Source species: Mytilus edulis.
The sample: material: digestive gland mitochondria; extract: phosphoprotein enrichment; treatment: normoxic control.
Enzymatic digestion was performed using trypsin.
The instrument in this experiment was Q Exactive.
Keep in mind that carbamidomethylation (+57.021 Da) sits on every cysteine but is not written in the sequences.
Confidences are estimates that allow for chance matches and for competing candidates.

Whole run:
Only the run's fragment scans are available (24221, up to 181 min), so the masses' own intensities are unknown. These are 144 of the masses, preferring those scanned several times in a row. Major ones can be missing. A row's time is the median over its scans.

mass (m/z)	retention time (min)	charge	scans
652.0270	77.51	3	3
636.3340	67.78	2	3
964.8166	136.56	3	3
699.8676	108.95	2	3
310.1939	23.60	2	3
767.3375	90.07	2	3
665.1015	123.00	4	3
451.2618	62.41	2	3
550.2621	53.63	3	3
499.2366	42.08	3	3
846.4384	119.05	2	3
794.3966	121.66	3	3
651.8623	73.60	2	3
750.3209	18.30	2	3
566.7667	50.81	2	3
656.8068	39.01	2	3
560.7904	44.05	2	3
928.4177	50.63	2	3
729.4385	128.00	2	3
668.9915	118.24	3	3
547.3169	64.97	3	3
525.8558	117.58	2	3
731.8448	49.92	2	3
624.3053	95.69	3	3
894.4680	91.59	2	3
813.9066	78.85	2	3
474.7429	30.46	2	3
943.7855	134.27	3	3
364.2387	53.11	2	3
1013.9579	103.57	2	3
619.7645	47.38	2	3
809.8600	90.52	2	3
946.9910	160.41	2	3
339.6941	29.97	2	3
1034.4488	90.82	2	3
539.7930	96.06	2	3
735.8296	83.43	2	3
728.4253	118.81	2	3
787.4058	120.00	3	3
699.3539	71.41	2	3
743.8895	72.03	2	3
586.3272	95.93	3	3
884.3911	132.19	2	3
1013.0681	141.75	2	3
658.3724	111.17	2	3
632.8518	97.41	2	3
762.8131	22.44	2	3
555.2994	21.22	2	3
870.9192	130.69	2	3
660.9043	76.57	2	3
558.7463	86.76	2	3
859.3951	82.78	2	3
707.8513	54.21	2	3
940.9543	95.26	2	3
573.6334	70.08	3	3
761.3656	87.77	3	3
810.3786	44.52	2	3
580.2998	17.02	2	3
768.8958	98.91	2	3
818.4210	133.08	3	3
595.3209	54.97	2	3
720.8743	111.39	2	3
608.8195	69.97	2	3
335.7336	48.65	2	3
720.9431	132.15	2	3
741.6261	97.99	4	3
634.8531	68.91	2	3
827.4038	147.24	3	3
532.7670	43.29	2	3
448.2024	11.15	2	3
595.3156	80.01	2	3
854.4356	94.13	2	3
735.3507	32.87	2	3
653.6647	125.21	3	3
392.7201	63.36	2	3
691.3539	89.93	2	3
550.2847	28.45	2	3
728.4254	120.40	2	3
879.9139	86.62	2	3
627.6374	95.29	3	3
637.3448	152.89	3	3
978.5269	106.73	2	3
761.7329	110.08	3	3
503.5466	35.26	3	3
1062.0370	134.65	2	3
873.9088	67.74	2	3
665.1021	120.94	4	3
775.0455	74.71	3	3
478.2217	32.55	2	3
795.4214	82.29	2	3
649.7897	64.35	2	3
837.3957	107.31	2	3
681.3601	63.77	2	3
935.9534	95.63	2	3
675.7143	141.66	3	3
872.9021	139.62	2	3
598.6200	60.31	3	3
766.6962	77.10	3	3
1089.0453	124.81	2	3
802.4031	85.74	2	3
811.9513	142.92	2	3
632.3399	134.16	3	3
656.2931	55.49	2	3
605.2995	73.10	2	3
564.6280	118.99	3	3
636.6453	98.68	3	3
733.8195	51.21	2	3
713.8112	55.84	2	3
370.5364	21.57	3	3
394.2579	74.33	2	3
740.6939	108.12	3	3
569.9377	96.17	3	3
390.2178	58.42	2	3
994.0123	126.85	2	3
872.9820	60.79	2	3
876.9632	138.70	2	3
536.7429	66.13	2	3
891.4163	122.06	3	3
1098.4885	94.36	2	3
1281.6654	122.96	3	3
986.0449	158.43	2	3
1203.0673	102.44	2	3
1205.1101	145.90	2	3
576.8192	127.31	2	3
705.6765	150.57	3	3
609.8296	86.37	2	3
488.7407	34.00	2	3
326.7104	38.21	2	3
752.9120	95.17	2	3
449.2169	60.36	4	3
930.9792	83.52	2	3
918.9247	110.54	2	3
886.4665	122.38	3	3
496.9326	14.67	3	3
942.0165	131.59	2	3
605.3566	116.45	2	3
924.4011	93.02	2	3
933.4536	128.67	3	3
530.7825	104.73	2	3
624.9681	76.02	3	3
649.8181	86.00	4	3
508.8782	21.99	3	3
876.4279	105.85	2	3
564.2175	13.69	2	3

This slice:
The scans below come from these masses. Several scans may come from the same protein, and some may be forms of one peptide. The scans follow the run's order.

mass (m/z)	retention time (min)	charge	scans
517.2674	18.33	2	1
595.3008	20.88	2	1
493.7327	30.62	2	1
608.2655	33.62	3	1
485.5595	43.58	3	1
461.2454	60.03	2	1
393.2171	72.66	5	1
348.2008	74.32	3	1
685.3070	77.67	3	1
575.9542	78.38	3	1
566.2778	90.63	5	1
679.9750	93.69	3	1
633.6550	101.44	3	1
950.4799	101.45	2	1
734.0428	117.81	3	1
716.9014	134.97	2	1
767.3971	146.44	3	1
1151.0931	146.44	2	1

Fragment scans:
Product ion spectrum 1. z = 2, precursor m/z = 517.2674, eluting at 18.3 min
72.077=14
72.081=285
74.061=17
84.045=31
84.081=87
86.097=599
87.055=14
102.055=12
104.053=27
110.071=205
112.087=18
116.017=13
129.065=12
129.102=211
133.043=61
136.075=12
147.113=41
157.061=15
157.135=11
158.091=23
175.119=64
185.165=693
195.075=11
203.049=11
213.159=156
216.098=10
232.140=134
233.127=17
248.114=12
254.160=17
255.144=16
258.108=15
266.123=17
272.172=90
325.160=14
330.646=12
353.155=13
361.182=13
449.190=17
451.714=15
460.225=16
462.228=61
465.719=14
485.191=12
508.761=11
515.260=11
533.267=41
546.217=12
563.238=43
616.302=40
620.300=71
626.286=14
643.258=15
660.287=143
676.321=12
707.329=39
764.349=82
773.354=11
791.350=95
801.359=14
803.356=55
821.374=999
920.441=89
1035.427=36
Top hit: LVGGSSATEGR
Assignment confidence: 99%
Source protein: DMBT1 (MEDL_47345, A0A8S3TWH2)
Annotation: 72.081 = immonium V, 74.061 = immonium T, 84.045 = immonium E-H2O, 86.097 = immonium L/I, 102.055 = immonium E, 112.087 = immonium R-NH3, 158.091 = y1-NH3, 175.119 = y1, 185.165 = a2, 213.159 = b2, 232.140 = y2, 361.182 = y3, 462.228 = y4, 515.260 = y5-H2O, 533.267 = y5, 620.300 = y6, 707.329 = y7, 764.349 = y8, 803.356 = y9-H2O, 821.374 = y9, 920.441 = y10

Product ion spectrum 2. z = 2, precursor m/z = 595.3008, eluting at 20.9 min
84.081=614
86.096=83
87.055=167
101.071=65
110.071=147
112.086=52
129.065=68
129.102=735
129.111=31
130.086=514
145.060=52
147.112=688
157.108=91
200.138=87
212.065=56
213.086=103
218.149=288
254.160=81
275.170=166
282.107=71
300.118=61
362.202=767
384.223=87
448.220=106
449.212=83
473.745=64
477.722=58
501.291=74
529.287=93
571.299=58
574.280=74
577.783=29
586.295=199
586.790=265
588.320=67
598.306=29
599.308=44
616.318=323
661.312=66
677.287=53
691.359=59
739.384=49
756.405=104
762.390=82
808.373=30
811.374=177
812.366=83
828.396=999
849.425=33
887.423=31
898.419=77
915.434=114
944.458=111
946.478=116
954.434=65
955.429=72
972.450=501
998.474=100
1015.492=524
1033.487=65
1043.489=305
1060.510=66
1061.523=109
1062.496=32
Top hit: RPQFSPDSGAK
Assignment confidence: 99%
Source protein: OCIA domain-containing protein (MEDL_19225, A0A8S3R6L1)
Annotation: 84.081 = immonium K-NH3, 101.071 = immonium Q, 112.086 = immonium R-NH3, 129.065 = GA internal, 129.102 = y1-H2O, 129.111 = a1, 130.086 = y1-NH3, 145.060 = SG internal, 147.112 = y1, 200.138 = y2-H2O, 213.086 = PD internal, 218.149 = y2, 254.160 = b2, 275.170 = y3, 282.107 = SPD-H2O internal, 300.118 = SPD internal, 362.202 = y4, 449.212 = b8-H2O²⁺, 477.722 = b9-H2O²⁺, 501.291 = a4, 529.287 = b4, 574.280 = y6, 586.295 = parent-H2O²⁺, 586.790 = parent-NH3²⁺, 588.320 = a5, 598.306 = b5-H2O, 616.318 = b5, 661.312 = y7, 808.373 = y8, 811.374 = b7-NH3, 828.396 = b7, 915.434 = b8, 944.458 = a9, 954.434 = b9-H2O, 955.429 = b9-NH3, 972.450 = b9, 1015.492 = a10, 1033.487 = y10, 1043.489 = b10

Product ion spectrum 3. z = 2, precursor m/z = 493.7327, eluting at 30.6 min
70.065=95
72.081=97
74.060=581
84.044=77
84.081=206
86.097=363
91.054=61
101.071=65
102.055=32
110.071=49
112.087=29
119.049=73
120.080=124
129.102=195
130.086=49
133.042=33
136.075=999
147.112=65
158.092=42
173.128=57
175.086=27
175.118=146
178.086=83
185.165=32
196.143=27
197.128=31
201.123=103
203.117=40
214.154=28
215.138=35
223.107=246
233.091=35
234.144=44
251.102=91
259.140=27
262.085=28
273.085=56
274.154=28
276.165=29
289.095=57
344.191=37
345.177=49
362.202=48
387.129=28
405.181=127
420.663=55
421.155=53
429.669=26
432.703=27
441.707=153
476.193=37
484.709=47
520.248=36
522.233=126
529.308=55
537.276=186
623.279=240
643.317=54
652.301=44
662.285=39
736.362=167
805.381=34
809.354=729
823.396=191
Top hit: YSLTCQSK
Assignment confidence: 99%
Source protein: DMBT1 (MEDL_47345, A0A8S3TWH2)
Annotation: 74.060 = immonium T, 84.044 = immonium Q-NH3, 84.081 = immonium K-NH3, 86.097 = immonium L/I, 101.071 = immonium Q, 129.102 = y1-H2O, 130.086 = y1-NH3, 133.042 = immonium C(cam), 136.075 = immonium Y, 147.112 = y1, 223.107 = a2, 233.091 = b2-H2O, 234.144 = y2, 251.102 = b2, 344.191 = y3-H2O, 345.177 = y3-NH3, 362.202 = y3, 522.233 = y4, 623.279 = y5, 736.362 = y6, 805.381 = y7-H2O, 823.396 = y7

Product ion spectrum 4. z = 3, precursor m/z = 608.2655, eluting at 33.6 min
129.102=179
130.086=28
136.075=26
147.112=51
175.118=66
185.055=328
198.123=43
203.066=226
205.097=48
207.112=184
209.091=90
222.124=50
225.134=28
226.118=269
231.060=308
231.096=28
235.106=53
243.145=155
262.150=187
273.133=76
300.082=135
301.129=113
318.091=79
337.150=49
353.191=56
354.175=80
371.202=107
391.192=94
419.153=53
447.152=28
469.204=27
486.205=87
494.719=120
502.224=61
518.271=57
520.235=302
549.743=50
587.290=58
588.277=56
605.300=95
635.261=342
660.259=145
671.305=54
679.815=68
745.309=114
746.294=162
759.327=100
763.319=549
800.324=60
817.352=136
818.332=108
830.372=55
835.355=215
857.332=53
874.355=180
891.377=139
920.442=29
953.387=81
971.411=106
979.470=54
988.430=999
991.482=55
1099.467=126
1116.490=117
Top hit: DDSFNKQPQQDEESR
Assignment confidence: 99%
Source protein: OCIA domain-containing protein (MEDL_19225, A0A8S3R6L1)
Annotation: 175.118 = y1, 198.123 = QP-CO internal, 203.066 = a2, 207.112 = SF-CO internal, 226.118 = QP internal, 231.060 = b2, 235.106 = SF internal, 243.145 = NK internal, 262.150 = y2, 300.082 = b3-H2O, 318.091 = b3, 354.175 = QPQ internal, 371.202 = NKQ internal, 391.192 = y3, 447.152 = b4-H2O, 469.204 = PQQD internal, 486.205 = y8-NH3²⁺, 494.719 = y8²⁺, 502.224 = y4-H2O, 518.271 = FNKQ internal, 520.235 = y4, 549.743 = y9-H2O²⁺, 635.261 = y5, 671.305 = y11-NH3²⁺, 679.815 = y11²⁺, 745.309 = y6-H2O, 746.294 = y6-NH3, 763.319 = y6, 817.352 = b7-H2O, 818.332 = b7-NH3, 835.355 = b7, 874.355 = y7-NH3, 891.377 = y7, 971.411 = y8-NH3, 988.430 = y8, 1099.467 = y9-NH3, 1116.490 = y9

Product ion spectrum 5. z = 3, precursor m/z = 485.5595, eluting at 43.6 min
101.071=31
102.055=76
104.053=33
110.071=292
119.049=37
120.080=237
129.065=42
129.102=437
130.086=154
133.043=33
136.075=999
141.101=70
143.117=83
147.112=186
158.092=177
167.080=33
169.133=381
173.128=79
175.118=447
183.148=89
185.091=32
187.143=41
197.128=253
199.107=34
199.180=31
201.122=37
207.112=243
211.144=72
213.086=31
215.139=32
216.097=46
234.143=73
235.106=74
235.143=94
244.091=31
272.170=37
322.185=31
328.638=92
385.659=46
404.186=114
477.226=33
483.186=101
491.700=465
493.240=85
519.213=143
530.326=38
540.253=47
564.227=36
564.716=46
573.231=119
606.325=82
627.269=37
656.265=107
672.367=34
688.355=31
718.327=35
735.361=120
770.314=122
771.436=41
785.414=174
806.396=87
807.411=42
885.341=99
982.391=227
Top hit: LPVYPDNHDNDR
Assignment confidence: 99%
Source protein: OCIA domain-containing protein (MEDL_19225, A0A8S3R6L1)
Annotation: 110.071 = immonium H, 136.075 = immonium Y, 158.092 = y1-NH3, 169.133 = PV-CO internal, 175.118 = y1, 183.148 = a2, 185.091 = PD-CO internal, 197.128 = PV internal, 211.144 = b2, 213.086 = PD internal, 328.638 = y5²⁺, 385.659 = y6²⁺, 404.186 = y3, 483.186 = y8-NH3²⁺, 491.700 = y8²⁺, 519.213 = y4, 564.227 = y9-H2O²⁺, 564.716 = y9-NH3²⁺, 573.231 = y9²⁺, 656.265 = y5, 770.314 = y6, 885.341 = y7, 982.391 = y8

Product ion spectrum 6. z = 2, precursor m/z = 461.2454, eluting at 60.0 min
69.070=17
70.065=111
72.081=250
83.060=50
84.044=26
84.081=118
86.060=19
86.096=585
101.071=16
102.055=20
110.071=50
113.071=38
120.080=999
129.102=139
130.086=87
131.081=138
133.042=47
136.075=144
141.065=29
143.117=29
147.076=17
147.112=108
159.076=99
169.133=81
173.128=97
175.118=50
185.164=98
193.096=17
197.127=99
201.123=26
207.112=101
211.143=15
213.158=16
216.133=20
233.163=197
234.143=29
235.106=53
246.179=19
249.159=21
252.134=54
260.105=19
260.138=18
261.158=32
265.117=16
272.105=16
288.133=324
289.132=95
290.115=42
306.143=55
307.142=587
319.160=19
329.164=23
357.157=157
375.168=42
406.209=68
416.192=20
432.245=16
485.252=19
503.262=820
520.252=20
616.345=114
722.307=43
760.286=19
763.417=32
Top hit: ASFIPVCK
Assignment confidence: 99%
Source protein: OCIA domain-containing protein (MEDL_19225, A0A8S3R6L1)
Annotation: 70.065 = immonium P, 72.081 = immonium V, 84.081 = immonium K-NH3, 86.096 = immonium L/I, 120.080 = immonium F, 129.102 = y1-H2O, 130.086 = y1-NH3, 131.081 = a2, 133.042 = immonium C(cam), 141.065 = b2-H2O, 147.112 = y1, 159.076 = b2, 169.133 = PV-CO internal, 197.127 = PV internal, 207.112 = SF-CO internal, 211.143 = IP internal, 233.163 = FI-CO internal, 235.106 = SF internal, 252.134 = y4²⁺, 260.105 = VC internal, 261.158 = FI internal, 288.133 = b3-H2O, 289.132 = y2-H2O, 290.115 = y2-NH3, 306.143 = b3, 307.142 = y2, 357.157 = PVC internal, 406.209 = y3, 485.252 = y4-H2O, 503.262 = y4, 616.345 = y5, 763.417 = y6

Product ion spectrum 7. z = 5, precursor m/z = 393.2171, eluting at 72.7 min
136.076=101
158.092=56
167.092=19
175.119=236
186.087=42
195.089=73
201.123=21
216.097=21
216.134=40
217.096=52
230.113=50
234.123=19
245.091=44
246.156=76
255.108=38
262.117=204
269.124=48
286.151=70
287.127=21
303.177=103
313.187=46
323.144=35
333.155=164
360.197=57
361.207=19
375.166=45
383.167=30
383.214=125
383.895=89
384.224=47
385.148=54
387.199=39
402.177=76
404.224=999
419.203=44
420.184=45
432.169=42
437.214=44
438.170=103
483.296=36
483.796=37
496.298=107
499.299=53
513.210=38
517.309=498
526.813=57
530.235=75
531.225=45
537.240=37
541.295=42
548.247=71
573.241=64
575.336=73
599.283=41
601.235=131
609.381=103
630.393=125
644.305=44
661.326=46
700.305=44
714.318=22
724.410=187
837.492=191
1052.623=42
Top hit: VGHQDYIPSKLDILHAR
Assignment confidence: 99%
Source protein: GNA12 (MEDL_1089, A0A8S3PPU4)
Annotation: 136.076 = immonium Y, 158.092 = y1-NH3, 175.119 = y1, 246.156 = y2, 269.124 = b5²⁺, 313.187 = PSK internal, 323.144 = GHQ internal, 383.214 = y3, 383.895 = y10³⁺, 438.170 = GHQD internal, 483.296 = y8²⁺, 483.796 = y8²⁺+i, 496.298 = y4, 526.813 = y9²⁺, 537.240 = b5, 541.295 = PSKLD internal, 575.336 = y10²⁺, 609.381 = y5, 700.305 = b6, 724.410 = y6, 837.492 = y7, 1052.623 = y9

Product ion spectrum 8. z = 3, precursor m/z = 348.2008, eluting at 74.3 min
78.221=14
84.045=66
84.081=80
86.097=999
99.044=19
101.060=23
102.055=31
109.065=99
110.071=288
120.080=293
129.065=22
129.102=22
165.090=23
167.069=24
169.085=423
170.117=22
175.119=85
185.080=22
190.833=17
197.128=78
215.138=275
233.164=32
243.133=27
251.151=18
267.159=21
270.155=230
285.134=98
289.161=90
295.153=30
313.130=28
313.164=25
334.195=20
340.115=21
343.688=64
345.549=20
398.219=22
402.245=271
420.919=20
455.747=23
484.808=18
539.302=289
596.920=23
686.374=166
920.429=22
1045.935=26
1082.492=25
Top hit: LEIFHLNR with an M+1 precursor
Assignment confidence: 99%
Source protein: DMBT1 (MEDL_47345, A0A8S3TWH2)
Annotation: 84.045 = immonium E-H2O, 86.097 = immonium L/I, 102.055 = immonium E, 110.071 = immonium H, 120.080 = immonium F, 175.119 = y1, 215.138 = a2, 243.133 = b2, 251.151 = HL internal, 267.159 = y6³⁺, 270.155 = y4²⁺, 285.134 = FH internal, 289.161 = y2, 343.688 = y5²⁺, 398.219 = IFH internal, 402.245 = y3, 455.747 = y7-H2O²⁺, 539.302 = y4, 686.374 = y5

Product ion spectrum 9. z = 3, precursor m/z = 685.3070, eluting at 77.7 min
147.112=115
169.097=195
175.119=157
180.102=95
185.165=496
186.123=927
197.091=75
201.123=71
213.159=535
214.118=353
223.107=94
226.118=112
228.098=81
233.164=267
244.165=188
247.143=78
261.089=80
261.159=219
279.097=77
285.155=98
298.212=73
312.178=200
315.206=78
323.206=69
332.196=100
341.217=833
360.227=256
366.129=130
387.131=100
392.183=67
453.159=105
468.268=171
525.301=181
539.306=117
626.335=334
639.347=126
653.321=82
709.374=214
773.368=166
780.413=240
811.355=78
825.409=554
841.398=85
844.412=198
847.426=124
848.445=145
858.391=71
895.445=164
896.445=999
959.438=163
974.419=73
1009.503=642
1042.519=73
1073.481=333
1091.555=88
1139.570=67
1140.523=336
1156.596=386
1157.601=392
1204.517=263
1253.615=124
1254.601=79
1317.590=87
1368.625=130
Top hit: NVASSYDLMNDAM[+15.9949]SAGVHR
Assignment confidence: 99%
Source protein: 2-methoxy-6-polyprenyl-1,4-benzoquinol methylase, mitochondrial (MEDL_4631, A0A8S3PZL6)
Annotation: 175.119 = y1, 186.123 = a2, 197.091 = b2-NH3, 214.118 = b2, 285.155 = b3, 312.178 = y2, 366.129 = SYD internal, 392.183 = YDL internal, 453.159 = SSYD internal, 468.268 = y4, 539.306 = y5, 626.335 = y6, 709.374 = y7-CH4SO, 773.368 = y7, 780.413 = y8-CH4SO, 844.412 = y8, 959.438 = y9, 1073.481 = y10, 1140.523 = y11-CH4SO, 1204.517 = y11, 1317.590 = y12, 1368.625 = y13-CH4SO

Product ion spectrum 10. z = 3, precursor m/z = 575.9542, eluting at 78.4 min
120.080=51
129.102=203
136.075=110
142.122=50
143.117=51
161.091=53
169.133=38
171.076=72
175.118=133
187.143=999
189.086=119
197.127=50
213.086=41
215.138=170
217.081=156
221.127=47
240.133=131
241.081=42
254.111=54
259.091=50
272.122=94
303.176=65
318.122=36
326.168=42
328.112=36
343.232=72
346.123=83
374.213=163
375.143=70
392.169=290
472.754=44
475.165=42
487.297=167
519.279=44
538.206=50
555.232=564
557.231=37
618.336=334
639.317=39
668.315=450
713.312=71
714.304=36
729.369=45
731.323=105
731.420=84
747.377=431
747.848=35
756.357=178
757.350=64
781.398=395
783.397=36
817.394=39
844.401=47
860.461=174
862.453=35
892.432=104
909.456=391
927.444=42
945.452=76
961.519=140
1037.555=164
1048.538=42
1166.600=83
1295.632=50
Top hit: TLSEEEKQLLYGCR
Assignment confidence: 99%
Source protein: OCIA domain-containing protein (MEDL_19225, A0A8S3R6L1)
Annotation: 136.075 = immonium Y, 175.118 = y1, 187.143 = a2, 189.086 = SE-CO internal, 197.127 = b2-H2O, 215.138 = b2, 217.081 = SE internal, 241.081 = EE-H2O internal, 259.091 = EE internal, 318.122 = y2-NH3, 328.112 = SEE-H2O internal, 346.123 = SEE internal, 375.143 = y3-NH3, 392.169 = y3, 475.165 = SEEE internal, 519.279 = y8²⁺, 538.206 = y4-NH3, 555.232 = y4, 639.317 = y10-H2O²⁺, 668.315 = y5, 747.848 = y12-NH3²⁺, 756.357 = y12²⁺, 781.398 = y6, 817.394 = b7, 892.432 = y7-NH3, 909.456 = y7, 927.444 = b8-H2O, 945.452 = b8, 1037.555 = y8, 1166.600 = y9, 1295.632 = y10

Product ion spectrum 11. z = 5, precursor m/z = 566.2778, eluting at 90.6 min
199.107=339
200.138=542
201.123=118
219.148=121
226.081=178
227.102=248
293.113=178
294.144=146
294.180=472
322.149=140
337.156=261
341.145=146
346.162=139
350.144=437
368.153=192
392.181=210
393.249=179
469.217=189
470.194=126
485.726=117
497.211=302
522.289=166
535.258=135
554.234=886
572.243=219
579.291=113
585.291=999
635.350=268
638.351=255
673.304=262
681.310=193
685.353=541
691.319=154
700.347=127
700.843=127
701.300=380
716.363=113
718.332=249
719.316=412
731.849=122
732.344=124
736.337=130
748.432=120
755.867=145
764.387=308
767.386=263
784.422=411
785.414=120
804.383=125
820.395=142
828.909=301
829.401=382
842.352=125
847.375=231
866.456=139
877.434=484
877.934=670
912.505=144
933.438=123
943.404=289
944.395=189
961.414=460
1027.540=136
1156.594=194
Top hit: ETHFGFQNIPENEKEDKVYEVFK
Assignment confidence: 99%
Source protein: 2-methoxy-6-polyprenyl-1,4-benzoquinol methylase, mitochondrial (MEDL_4631, A0A8S3PZL6)
Annotation: 199.107 = PE-CO internal, 227.102 = PE internal, 293.113 = YE internal, 294.180 = y2, 341.145 = PEN internal, 350.144 = b3-H2O, 368.153 = b3, 392.181 = VYE internal, 393.249 = y3, 497.211 = b4-H2O, 522.289 = y4, 554.234 = b5-H2O, 572.243 = b5, 585.291 = y14³⁺, 685.353 = y5, 691.319 = a6, 701.300 = b6-H2O, 719.316 = b6, 755.867 = y12-NH3²⁺, 764.387 = y12²⁺, 767.386 = y6-NH3, 784.422 = y6, 820.395 = y13-NH3²⁺, 828.909 = y13²⁺, 847.375 = b7, 877.434 = y14²⁺, 877.934 = y14²⁺+i, 912.505 = y7, 943.404 = b8-H2O, 944.395 = b8-NH3, 961.414 = b8, 1027.540 = y8, 1156.594 = y9

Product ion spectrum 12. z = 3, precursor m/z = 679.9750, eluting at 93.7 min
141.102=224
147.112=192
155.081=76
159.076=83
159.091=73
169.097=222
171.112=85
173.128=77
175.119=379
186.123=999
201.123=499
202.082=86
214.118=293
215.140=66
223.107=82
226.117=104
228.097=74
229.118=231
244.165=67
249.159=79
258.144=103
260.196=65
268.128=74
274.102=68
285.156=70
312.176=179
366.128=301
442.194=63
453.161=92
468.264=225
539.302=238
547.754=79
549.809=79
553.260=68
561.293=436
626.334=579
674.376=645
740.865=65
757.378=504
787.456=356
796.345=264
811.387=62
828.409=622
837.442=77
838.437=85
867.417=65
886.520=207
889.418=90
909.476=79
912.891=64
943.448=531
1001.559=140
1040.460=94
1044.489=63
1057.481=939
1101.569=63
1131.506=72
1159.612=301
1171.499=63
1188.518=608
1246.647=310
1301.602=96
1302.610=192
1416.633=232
Relative to scan 9, the neutral mass is about 16.00 Da lighter. Shared peaks include that scan's b2, b3, y1, y2, y4, y5 and y6. Shifted by that mass: that scan's y7 to 757.378, y8 to 828.409, y9 to 943.448, y10 to 1057.481, y11 to 1188.518.
Top hit: NVASSYDLMNDAMSAGVHR
Assignment confidence: 99%
Source protein: 2-methoxy-6-polyprenyl-1,4-benzoquinol methylase, mitochondrial (MEDL_4631, A0A8S3PZL6)
Annotation: 159.076 = AS internal, 171.112 = VA internal, 175.119 = y1, 186.123 = a2, 214.118 = b2, 229.118 = DL internal, 258.144 = VAS internal, 268.128 = b3-NH3, 285.156 = b3, 312.176 = y2, 366.128 = SYD internal, 442.194 = b5-NH3, 453.161 = SSYD internal, 468.264 = y4, 539.302 = y5, 626.334 = y6, 757.378 = y7, 811.387 = y8-NH3, 828.409 = y8, 912.891 = y17²⁺, 943.448 = y9, 1040.460 = y10-NH3, 1057.481 = y10, 1171.499 = y11-NH3, 1188.518 = y11, 1301.602 = y12, 1416.633 = y13
Further peaks fit a co-eluting peptide: ISTGDVILGDELK, 2+, precursor 680.37. Ions: 147.112 = y1, 201.123 = b2, 260.196 = y2, 787.456 = y7, 886.520 = y8, 1159.612 = y11, 1246.647 = y12

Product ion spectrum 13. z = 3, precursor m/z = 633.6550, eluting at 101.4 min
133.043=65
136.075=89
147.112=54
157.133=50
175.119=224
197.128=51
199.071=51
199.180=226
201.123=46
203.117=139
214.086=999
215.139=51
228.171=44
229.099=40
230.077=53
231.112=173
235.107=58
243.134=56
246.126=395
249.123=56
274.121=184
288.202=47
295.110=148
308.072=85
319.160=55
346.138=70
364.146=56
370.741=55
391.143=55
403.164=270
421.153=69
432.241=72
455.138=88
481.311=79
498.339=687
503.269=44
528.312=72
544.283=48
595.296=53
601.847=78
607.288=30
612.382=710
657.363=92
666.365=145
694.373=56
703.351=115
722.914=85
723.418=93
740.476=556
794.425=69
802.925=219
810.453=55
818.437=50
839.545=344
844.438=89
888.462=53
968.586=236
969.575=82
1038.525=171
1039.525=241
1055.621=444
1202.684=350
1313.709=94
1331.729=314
Top hit: FM[+15.9949]CLEFSEVKNPLLR
Assignment confidence: 99%
Source protein: 2-methoxy-6-polyprenyl-1,4-benzoquinol methylase, mitochondrial (MEDL_4631, A0A8S3PZL6)
Annotation: 133.043 = immonium C(cam), 175.119 = y1, 215.139 = LE-CO internal, 228.171 = VK internal, 231.112 = b2-CH4SO, 235.107 = FS internal, 243.134 = LE internal, 246.126 = CL-CO internal, 274.121 = CL internal, 288.202 = y2, 295.110 = b2, 308.072 = M[+15.9949]C internal, 370.741 = y6²⁺, 391.143 = b3-CH4SO, 403.164 = CLE internal, 421.153 = M[+15.9949]CL internal, 455.138 = b3, 481.311 = y4-NH3, 498.339 = y4, 528.312 = y9²⁺, 601.847 = y10²⁺, 612.382 = y5, 657.363 = y11-H2O²⁺, 666.365 = y11²⁺, 722.914 = y12²⁺, 723.418 = y12²⁺+i, 740.476 = y6, 802.925 = y13²⁺, 839.545 = y7, 968.586 = y8, 1055.621 = y9, 1202.684 = y10, 1313.709 = y11-H2O, 1331.729 = y11

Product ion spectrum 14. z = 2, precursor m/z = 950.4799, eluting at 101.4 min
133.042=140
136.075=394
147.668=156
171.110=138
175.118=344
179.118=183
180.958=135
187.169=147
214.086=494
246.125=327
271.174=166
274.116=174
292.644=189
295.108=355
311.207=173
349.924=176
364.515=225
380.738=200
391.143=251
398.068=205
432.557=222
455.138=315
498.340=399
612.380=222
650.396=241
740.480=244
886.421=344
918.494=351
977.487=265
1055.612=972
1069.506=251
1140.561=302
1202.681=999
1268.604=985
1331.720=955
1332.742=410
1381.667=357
Top hit: FM[+15.9949]CLEFSEVKNPLLR with an M+1 precursor
Assignment confidence: 99%
Source protein: 2-methoxy-6-polyprenyl-1,4-benzoquinol methylase, mitochondrial (MEDL_4631, A0A8S3PZL6)
Annotation: 133.042 = immonium C(cam), 175.118 = y1, 271.174 = y2-NH3, 295.108 = b2, 391.143 = b3-CH4SO, 455.138 = b3, 498.340 = y4, 612.380 = y5, 740.480 = y6, 1055.612 = y9, 1202.681 = y10, 1331.720 = y11

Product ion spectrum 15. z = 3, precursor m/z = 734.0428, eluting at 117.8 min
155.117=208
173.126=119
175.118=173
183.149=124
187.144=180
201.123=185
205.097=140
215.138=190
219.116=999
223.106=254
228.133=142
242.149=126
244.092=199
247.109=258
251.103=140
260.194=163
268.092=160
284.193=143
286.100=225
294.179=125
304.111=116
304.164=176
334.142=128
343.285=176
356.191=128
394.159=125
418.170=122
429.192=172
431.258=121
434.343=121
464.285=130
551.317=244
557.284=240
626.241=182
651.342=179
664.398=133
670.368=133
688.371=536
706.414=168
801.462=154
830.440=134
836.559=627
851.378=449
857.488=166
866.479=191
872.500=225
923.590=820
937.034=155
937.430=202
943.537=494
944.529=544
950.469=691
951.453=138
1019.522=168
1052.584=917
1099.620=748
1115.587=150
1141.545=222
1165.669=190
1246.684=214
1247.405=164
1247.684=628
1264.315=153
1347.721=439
Top hit: M[+15.9949]VSYENLTFGVAAIHSGFKL
Assignment confidence: 99%
Source protein: 2-methoxy-6-polyprenyl-1,4-benzoquinol methylase, mitochondrial (MEDL_4631, A0A8S3PZL6)
Annotation: 219.116 = a2, 228.133 = GVA internal, 242.149 = VAA internal, 247.109 = b2, 260.194 = y2, 304.164 = FGV internal, 334.142 = b3, 464.285 = y4, 551.317 = y5, 626.241 = b5, 670.368 = y6-H2O, 688.371 = y6, 801.462 = y7, 872.500 = y8, 943.537 = y9, 1099.620 = y11, 1246.684 = y12, 1347.721 = y13

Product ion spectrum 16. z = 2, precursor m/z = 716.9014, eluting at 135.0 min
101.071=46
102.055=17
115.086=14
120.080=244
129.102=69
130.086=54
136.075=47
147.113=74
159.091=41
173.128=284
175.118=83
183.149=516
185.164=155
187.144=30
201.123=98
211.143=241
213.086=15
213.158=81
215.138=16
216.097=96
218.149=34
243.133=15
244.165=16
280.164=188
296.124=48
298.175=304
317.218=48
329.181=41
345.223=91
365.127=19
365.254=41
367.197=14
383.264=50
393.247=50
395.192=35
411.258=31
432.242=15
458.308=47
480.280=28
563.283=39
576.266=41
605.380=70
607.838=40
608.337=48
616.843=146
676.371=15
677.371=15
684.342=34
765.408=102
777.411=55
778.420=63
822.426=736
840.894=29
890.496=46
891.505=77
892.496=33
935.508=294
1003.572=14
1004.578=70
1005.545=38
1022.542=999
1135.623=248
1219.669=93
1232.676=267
Top hit: SLPLSIGCFIGLR
Assignment confidence: 99%
Source protein: OCIA domain-containing protein (MEDL_19225, A0A8S3R6L1)
Annotation: 120.080 = immonium F, 173.128 = a2, 175.118 = y1, 183.149 = LP-CO internal, 201.123 = b2, 211.143 = LP internal, 280.164 = b3-H2O, 298.175 = b3, 345.223 = y3, 365.127 = GCF internal, 383.264 = a4, 393.247 = b4-H2O, 411.258 = b4, 458.308 = y4, 480.280 = b5-H2O, 605.380 = y5, 607.838 = y11-H2O²⁺, 608.337 = y11-H2O²⁺+i, 616.843 = y11²⁺, 765.408 = y6, 822.426 = y7, 935.508 = y8, 1022.542 = y9, 1135.623 = y10, 1232.676 = y11

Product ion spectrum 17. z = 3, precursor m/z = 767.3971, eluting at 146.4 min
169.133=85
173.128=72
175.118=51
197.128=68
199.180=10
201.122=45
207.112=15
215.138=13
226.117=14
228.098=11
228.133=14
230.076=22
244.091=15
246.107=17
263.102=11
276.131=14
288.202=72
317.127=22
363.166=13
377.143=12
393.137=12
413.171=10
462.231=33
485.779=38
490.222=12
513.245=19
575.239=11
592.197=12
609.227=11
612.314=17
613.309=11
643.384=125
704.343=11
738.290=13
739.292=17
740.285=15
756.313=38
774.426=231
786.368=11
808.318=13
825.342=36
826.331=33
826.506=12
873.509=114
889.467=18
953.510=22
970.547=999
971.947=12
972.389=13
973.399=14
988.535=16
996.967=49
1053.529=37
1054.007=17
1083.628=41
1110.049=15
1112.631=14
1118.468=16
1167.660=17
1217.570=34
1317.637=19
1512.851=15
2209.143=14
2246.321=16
Top hit: SLYDNYSFQVIPVMGQVLAR
Assignment confidence: 90%
Source protein: 2-methoxy-6-polyprenyl-1,4-benzoquinol methylase, mitochondrial (MEDL_4631, A0A8S3PZL6)
Annotation: 169.133 = PV-CO internal, 173.128 = a2, 175.118 = y1, 197.128 = PV internal, 201.122 = b2, 228.133 = QV internal, 230.076 = DN internal, 276.131 = FQ internal, 317.127 = MGQ internal, 363.166 = SFQ internal, 393.137 = YDN internal, 462.231 = SFQV internal, 485.779 = y9²⁺, 513.245 = PVMGQ internal, 575.239 = b5-H2O, 612.314 = PVMGQV internal, 643.384 = y6, 739.292 = b6-NH3, 756.313 = b6, 774.426 = y7, 825.342 = b7-H2O, 826.331 = b7-NH3, 953.510 = y9-NH3, 970.547 = y9, 972.389 = b8-H2O, 973.399 = b8-NH3, 1083.628 = y10, 1118.468 = b9

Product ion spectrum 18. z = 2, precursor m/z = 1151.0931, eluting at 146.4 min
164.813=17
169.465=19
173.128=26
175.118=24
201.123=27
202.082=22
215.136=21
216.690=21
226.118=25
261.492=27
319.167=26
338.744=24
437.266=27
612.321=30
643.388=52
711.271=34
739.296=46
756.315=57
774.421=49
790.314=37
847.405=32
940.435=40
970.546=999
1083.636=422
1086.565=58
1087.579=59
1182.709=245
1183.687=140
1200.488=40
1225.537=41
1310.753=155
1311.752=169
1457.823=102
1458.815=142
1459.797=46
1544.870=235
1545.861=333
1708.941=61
Top hit: SLYDNYSFQVIPVMGQVLAR with an M+1 precursor
Assignment confidence: 99%
Source protein: 2-methoxy-6-polyprenyl-1,4-benzoquinol methylase, mitochondrial (MEDL_4631, A0A8S3PZL6)
Annotation: 173.128 = a2, 175.118 = y1, 201.123 = b2, 643.388 = y6, 739.296 = b6-NH3, 756.315 = b6, 774.421 = y7, 970.546 = y9, 1083.636 = y10, 1182.709 = y11, 1310.753 = y12, 1311.752 = y12+i, 1457.823 = y13, 1458.815 = y13+i, 1544.870 = y14, 1545.861 = y14+i

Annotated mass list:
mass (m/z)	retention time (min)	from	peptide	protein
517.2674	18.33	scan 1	LVGGSSATEGR	DMBT1 (A0A8S3TWH2)
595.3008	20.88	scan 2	RPQFSPDSGAK	OCIA domain-containing protein (A0A8S3R6L1)
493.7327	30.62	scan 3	YSLTCQSK	DMBT1 (A0A8S3TWH2)
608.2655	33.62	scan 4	DDSFNKQPQQDEESR	OCIA domain-containing protein (A0A8S3R6L1)
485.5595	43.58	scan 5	LPVYPDNHDNDR	OCIA domain-containing protein (A0A8S3R6L1)
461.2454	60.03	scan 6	ASFIPVCK	OCIA domain-containing protein (A0A8S3R6L1)
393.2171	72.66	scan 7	VGHQDYIPSKLDILHAR	GNA12 (A0A8S3PPU4)
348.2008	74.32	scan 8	LEIFHLNR with an M+1 precursor	DMBT1 (A0A8S3TWH2)
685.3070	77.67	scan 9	NVASSYDLMNDAM[+15.9949]SAGVHR	2-methoxy-6-polyprenyl-1,4-benzoquinol methylase, mitochondrial (A0A8S3PZL6)
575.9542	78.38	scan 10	TLSEEEKQLLYGCR	OCIA domain-containing protein (A0A8S3R6L1)
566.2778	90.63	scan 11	ETHFGFQNIPENEKEDKVYEVFK	2-methoxy-6-polyprenyl-1,4-benzoquinol methylase, mitochondrial (A0A8S3PZL6)
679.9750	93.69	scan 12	NVASSYDLMNDAMSAGVHR	2-methoxy-6-polyprenyl-1,4-benzoquinol methylase, mitochondrial (A0A8S3PZL6)
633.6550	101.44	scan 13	FM[+15.9949]CLEFSEVKNPLLR	2-methoxy-6-polyprenyl-1,4-benzoquinol methylase, mitochondrial (A0A8S3PZL6)
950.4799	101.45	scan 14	FM[+15.9949]CLEFSEVKNPLLR with an M+1 precursor	2-methoxy-6-polyprenyl-1,4-benzoquinol methylase, mitochondrial (A0A8S3PZL6)
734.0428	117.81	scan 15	M[+15.9949]VSYENLTFGVAAIHSGFKL	2-methoxy-6-polyprenyl-1,4-benzoquinol methylase, mitochondrial (A0A8S3PZL6)
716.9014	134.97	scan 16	SLPLSIGCFIGLR	OCIA domain-containing protein (A0A8S3R6L1)
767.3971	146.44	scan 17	SLYDNYSFQVIPVMGQVLAR	2-methoxy-6-polyprenyl-1,4-benzoquinol methylase, mitochondrial (A0A8S3PZL6)
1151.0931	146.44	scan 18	SLYDNYSFQVIPVMGQVLAR with an M+1 precursor	2-methoxy-6-polyprenyl-1,4-benzoquinol methylase, mitochondrial (A0A8S3PZL6)

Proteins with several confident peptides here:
- Scans 1, 3 and 8: 3 peptides of DMBT1 (MEDL_47345, A0A8S3TWH2). These scans cover residues 344-354, 574-581 and 709-716 of its 802 residues.
- Scans 2, 4, 5, 6, 10 and 16: 6 peptides of OCIA domain-containing protein (MEDL_19225, A0A8S3R6L1). These scans cover residues 50-63, 71-83, 111-118, 227-238, 251-265 and 270-280 of its 290 residues.
- Scans 9, 11, 12, 13, 14, 15, 17 and 18: 5 peptides of 2-methoxy-6-polyprenyl-1,4-benzoquinol methylase, mitochondrial (MEDL_4631, A0A8S3PZL6). These scans cover residues 36-77, 236-270 and 302-321 of its 321 residues.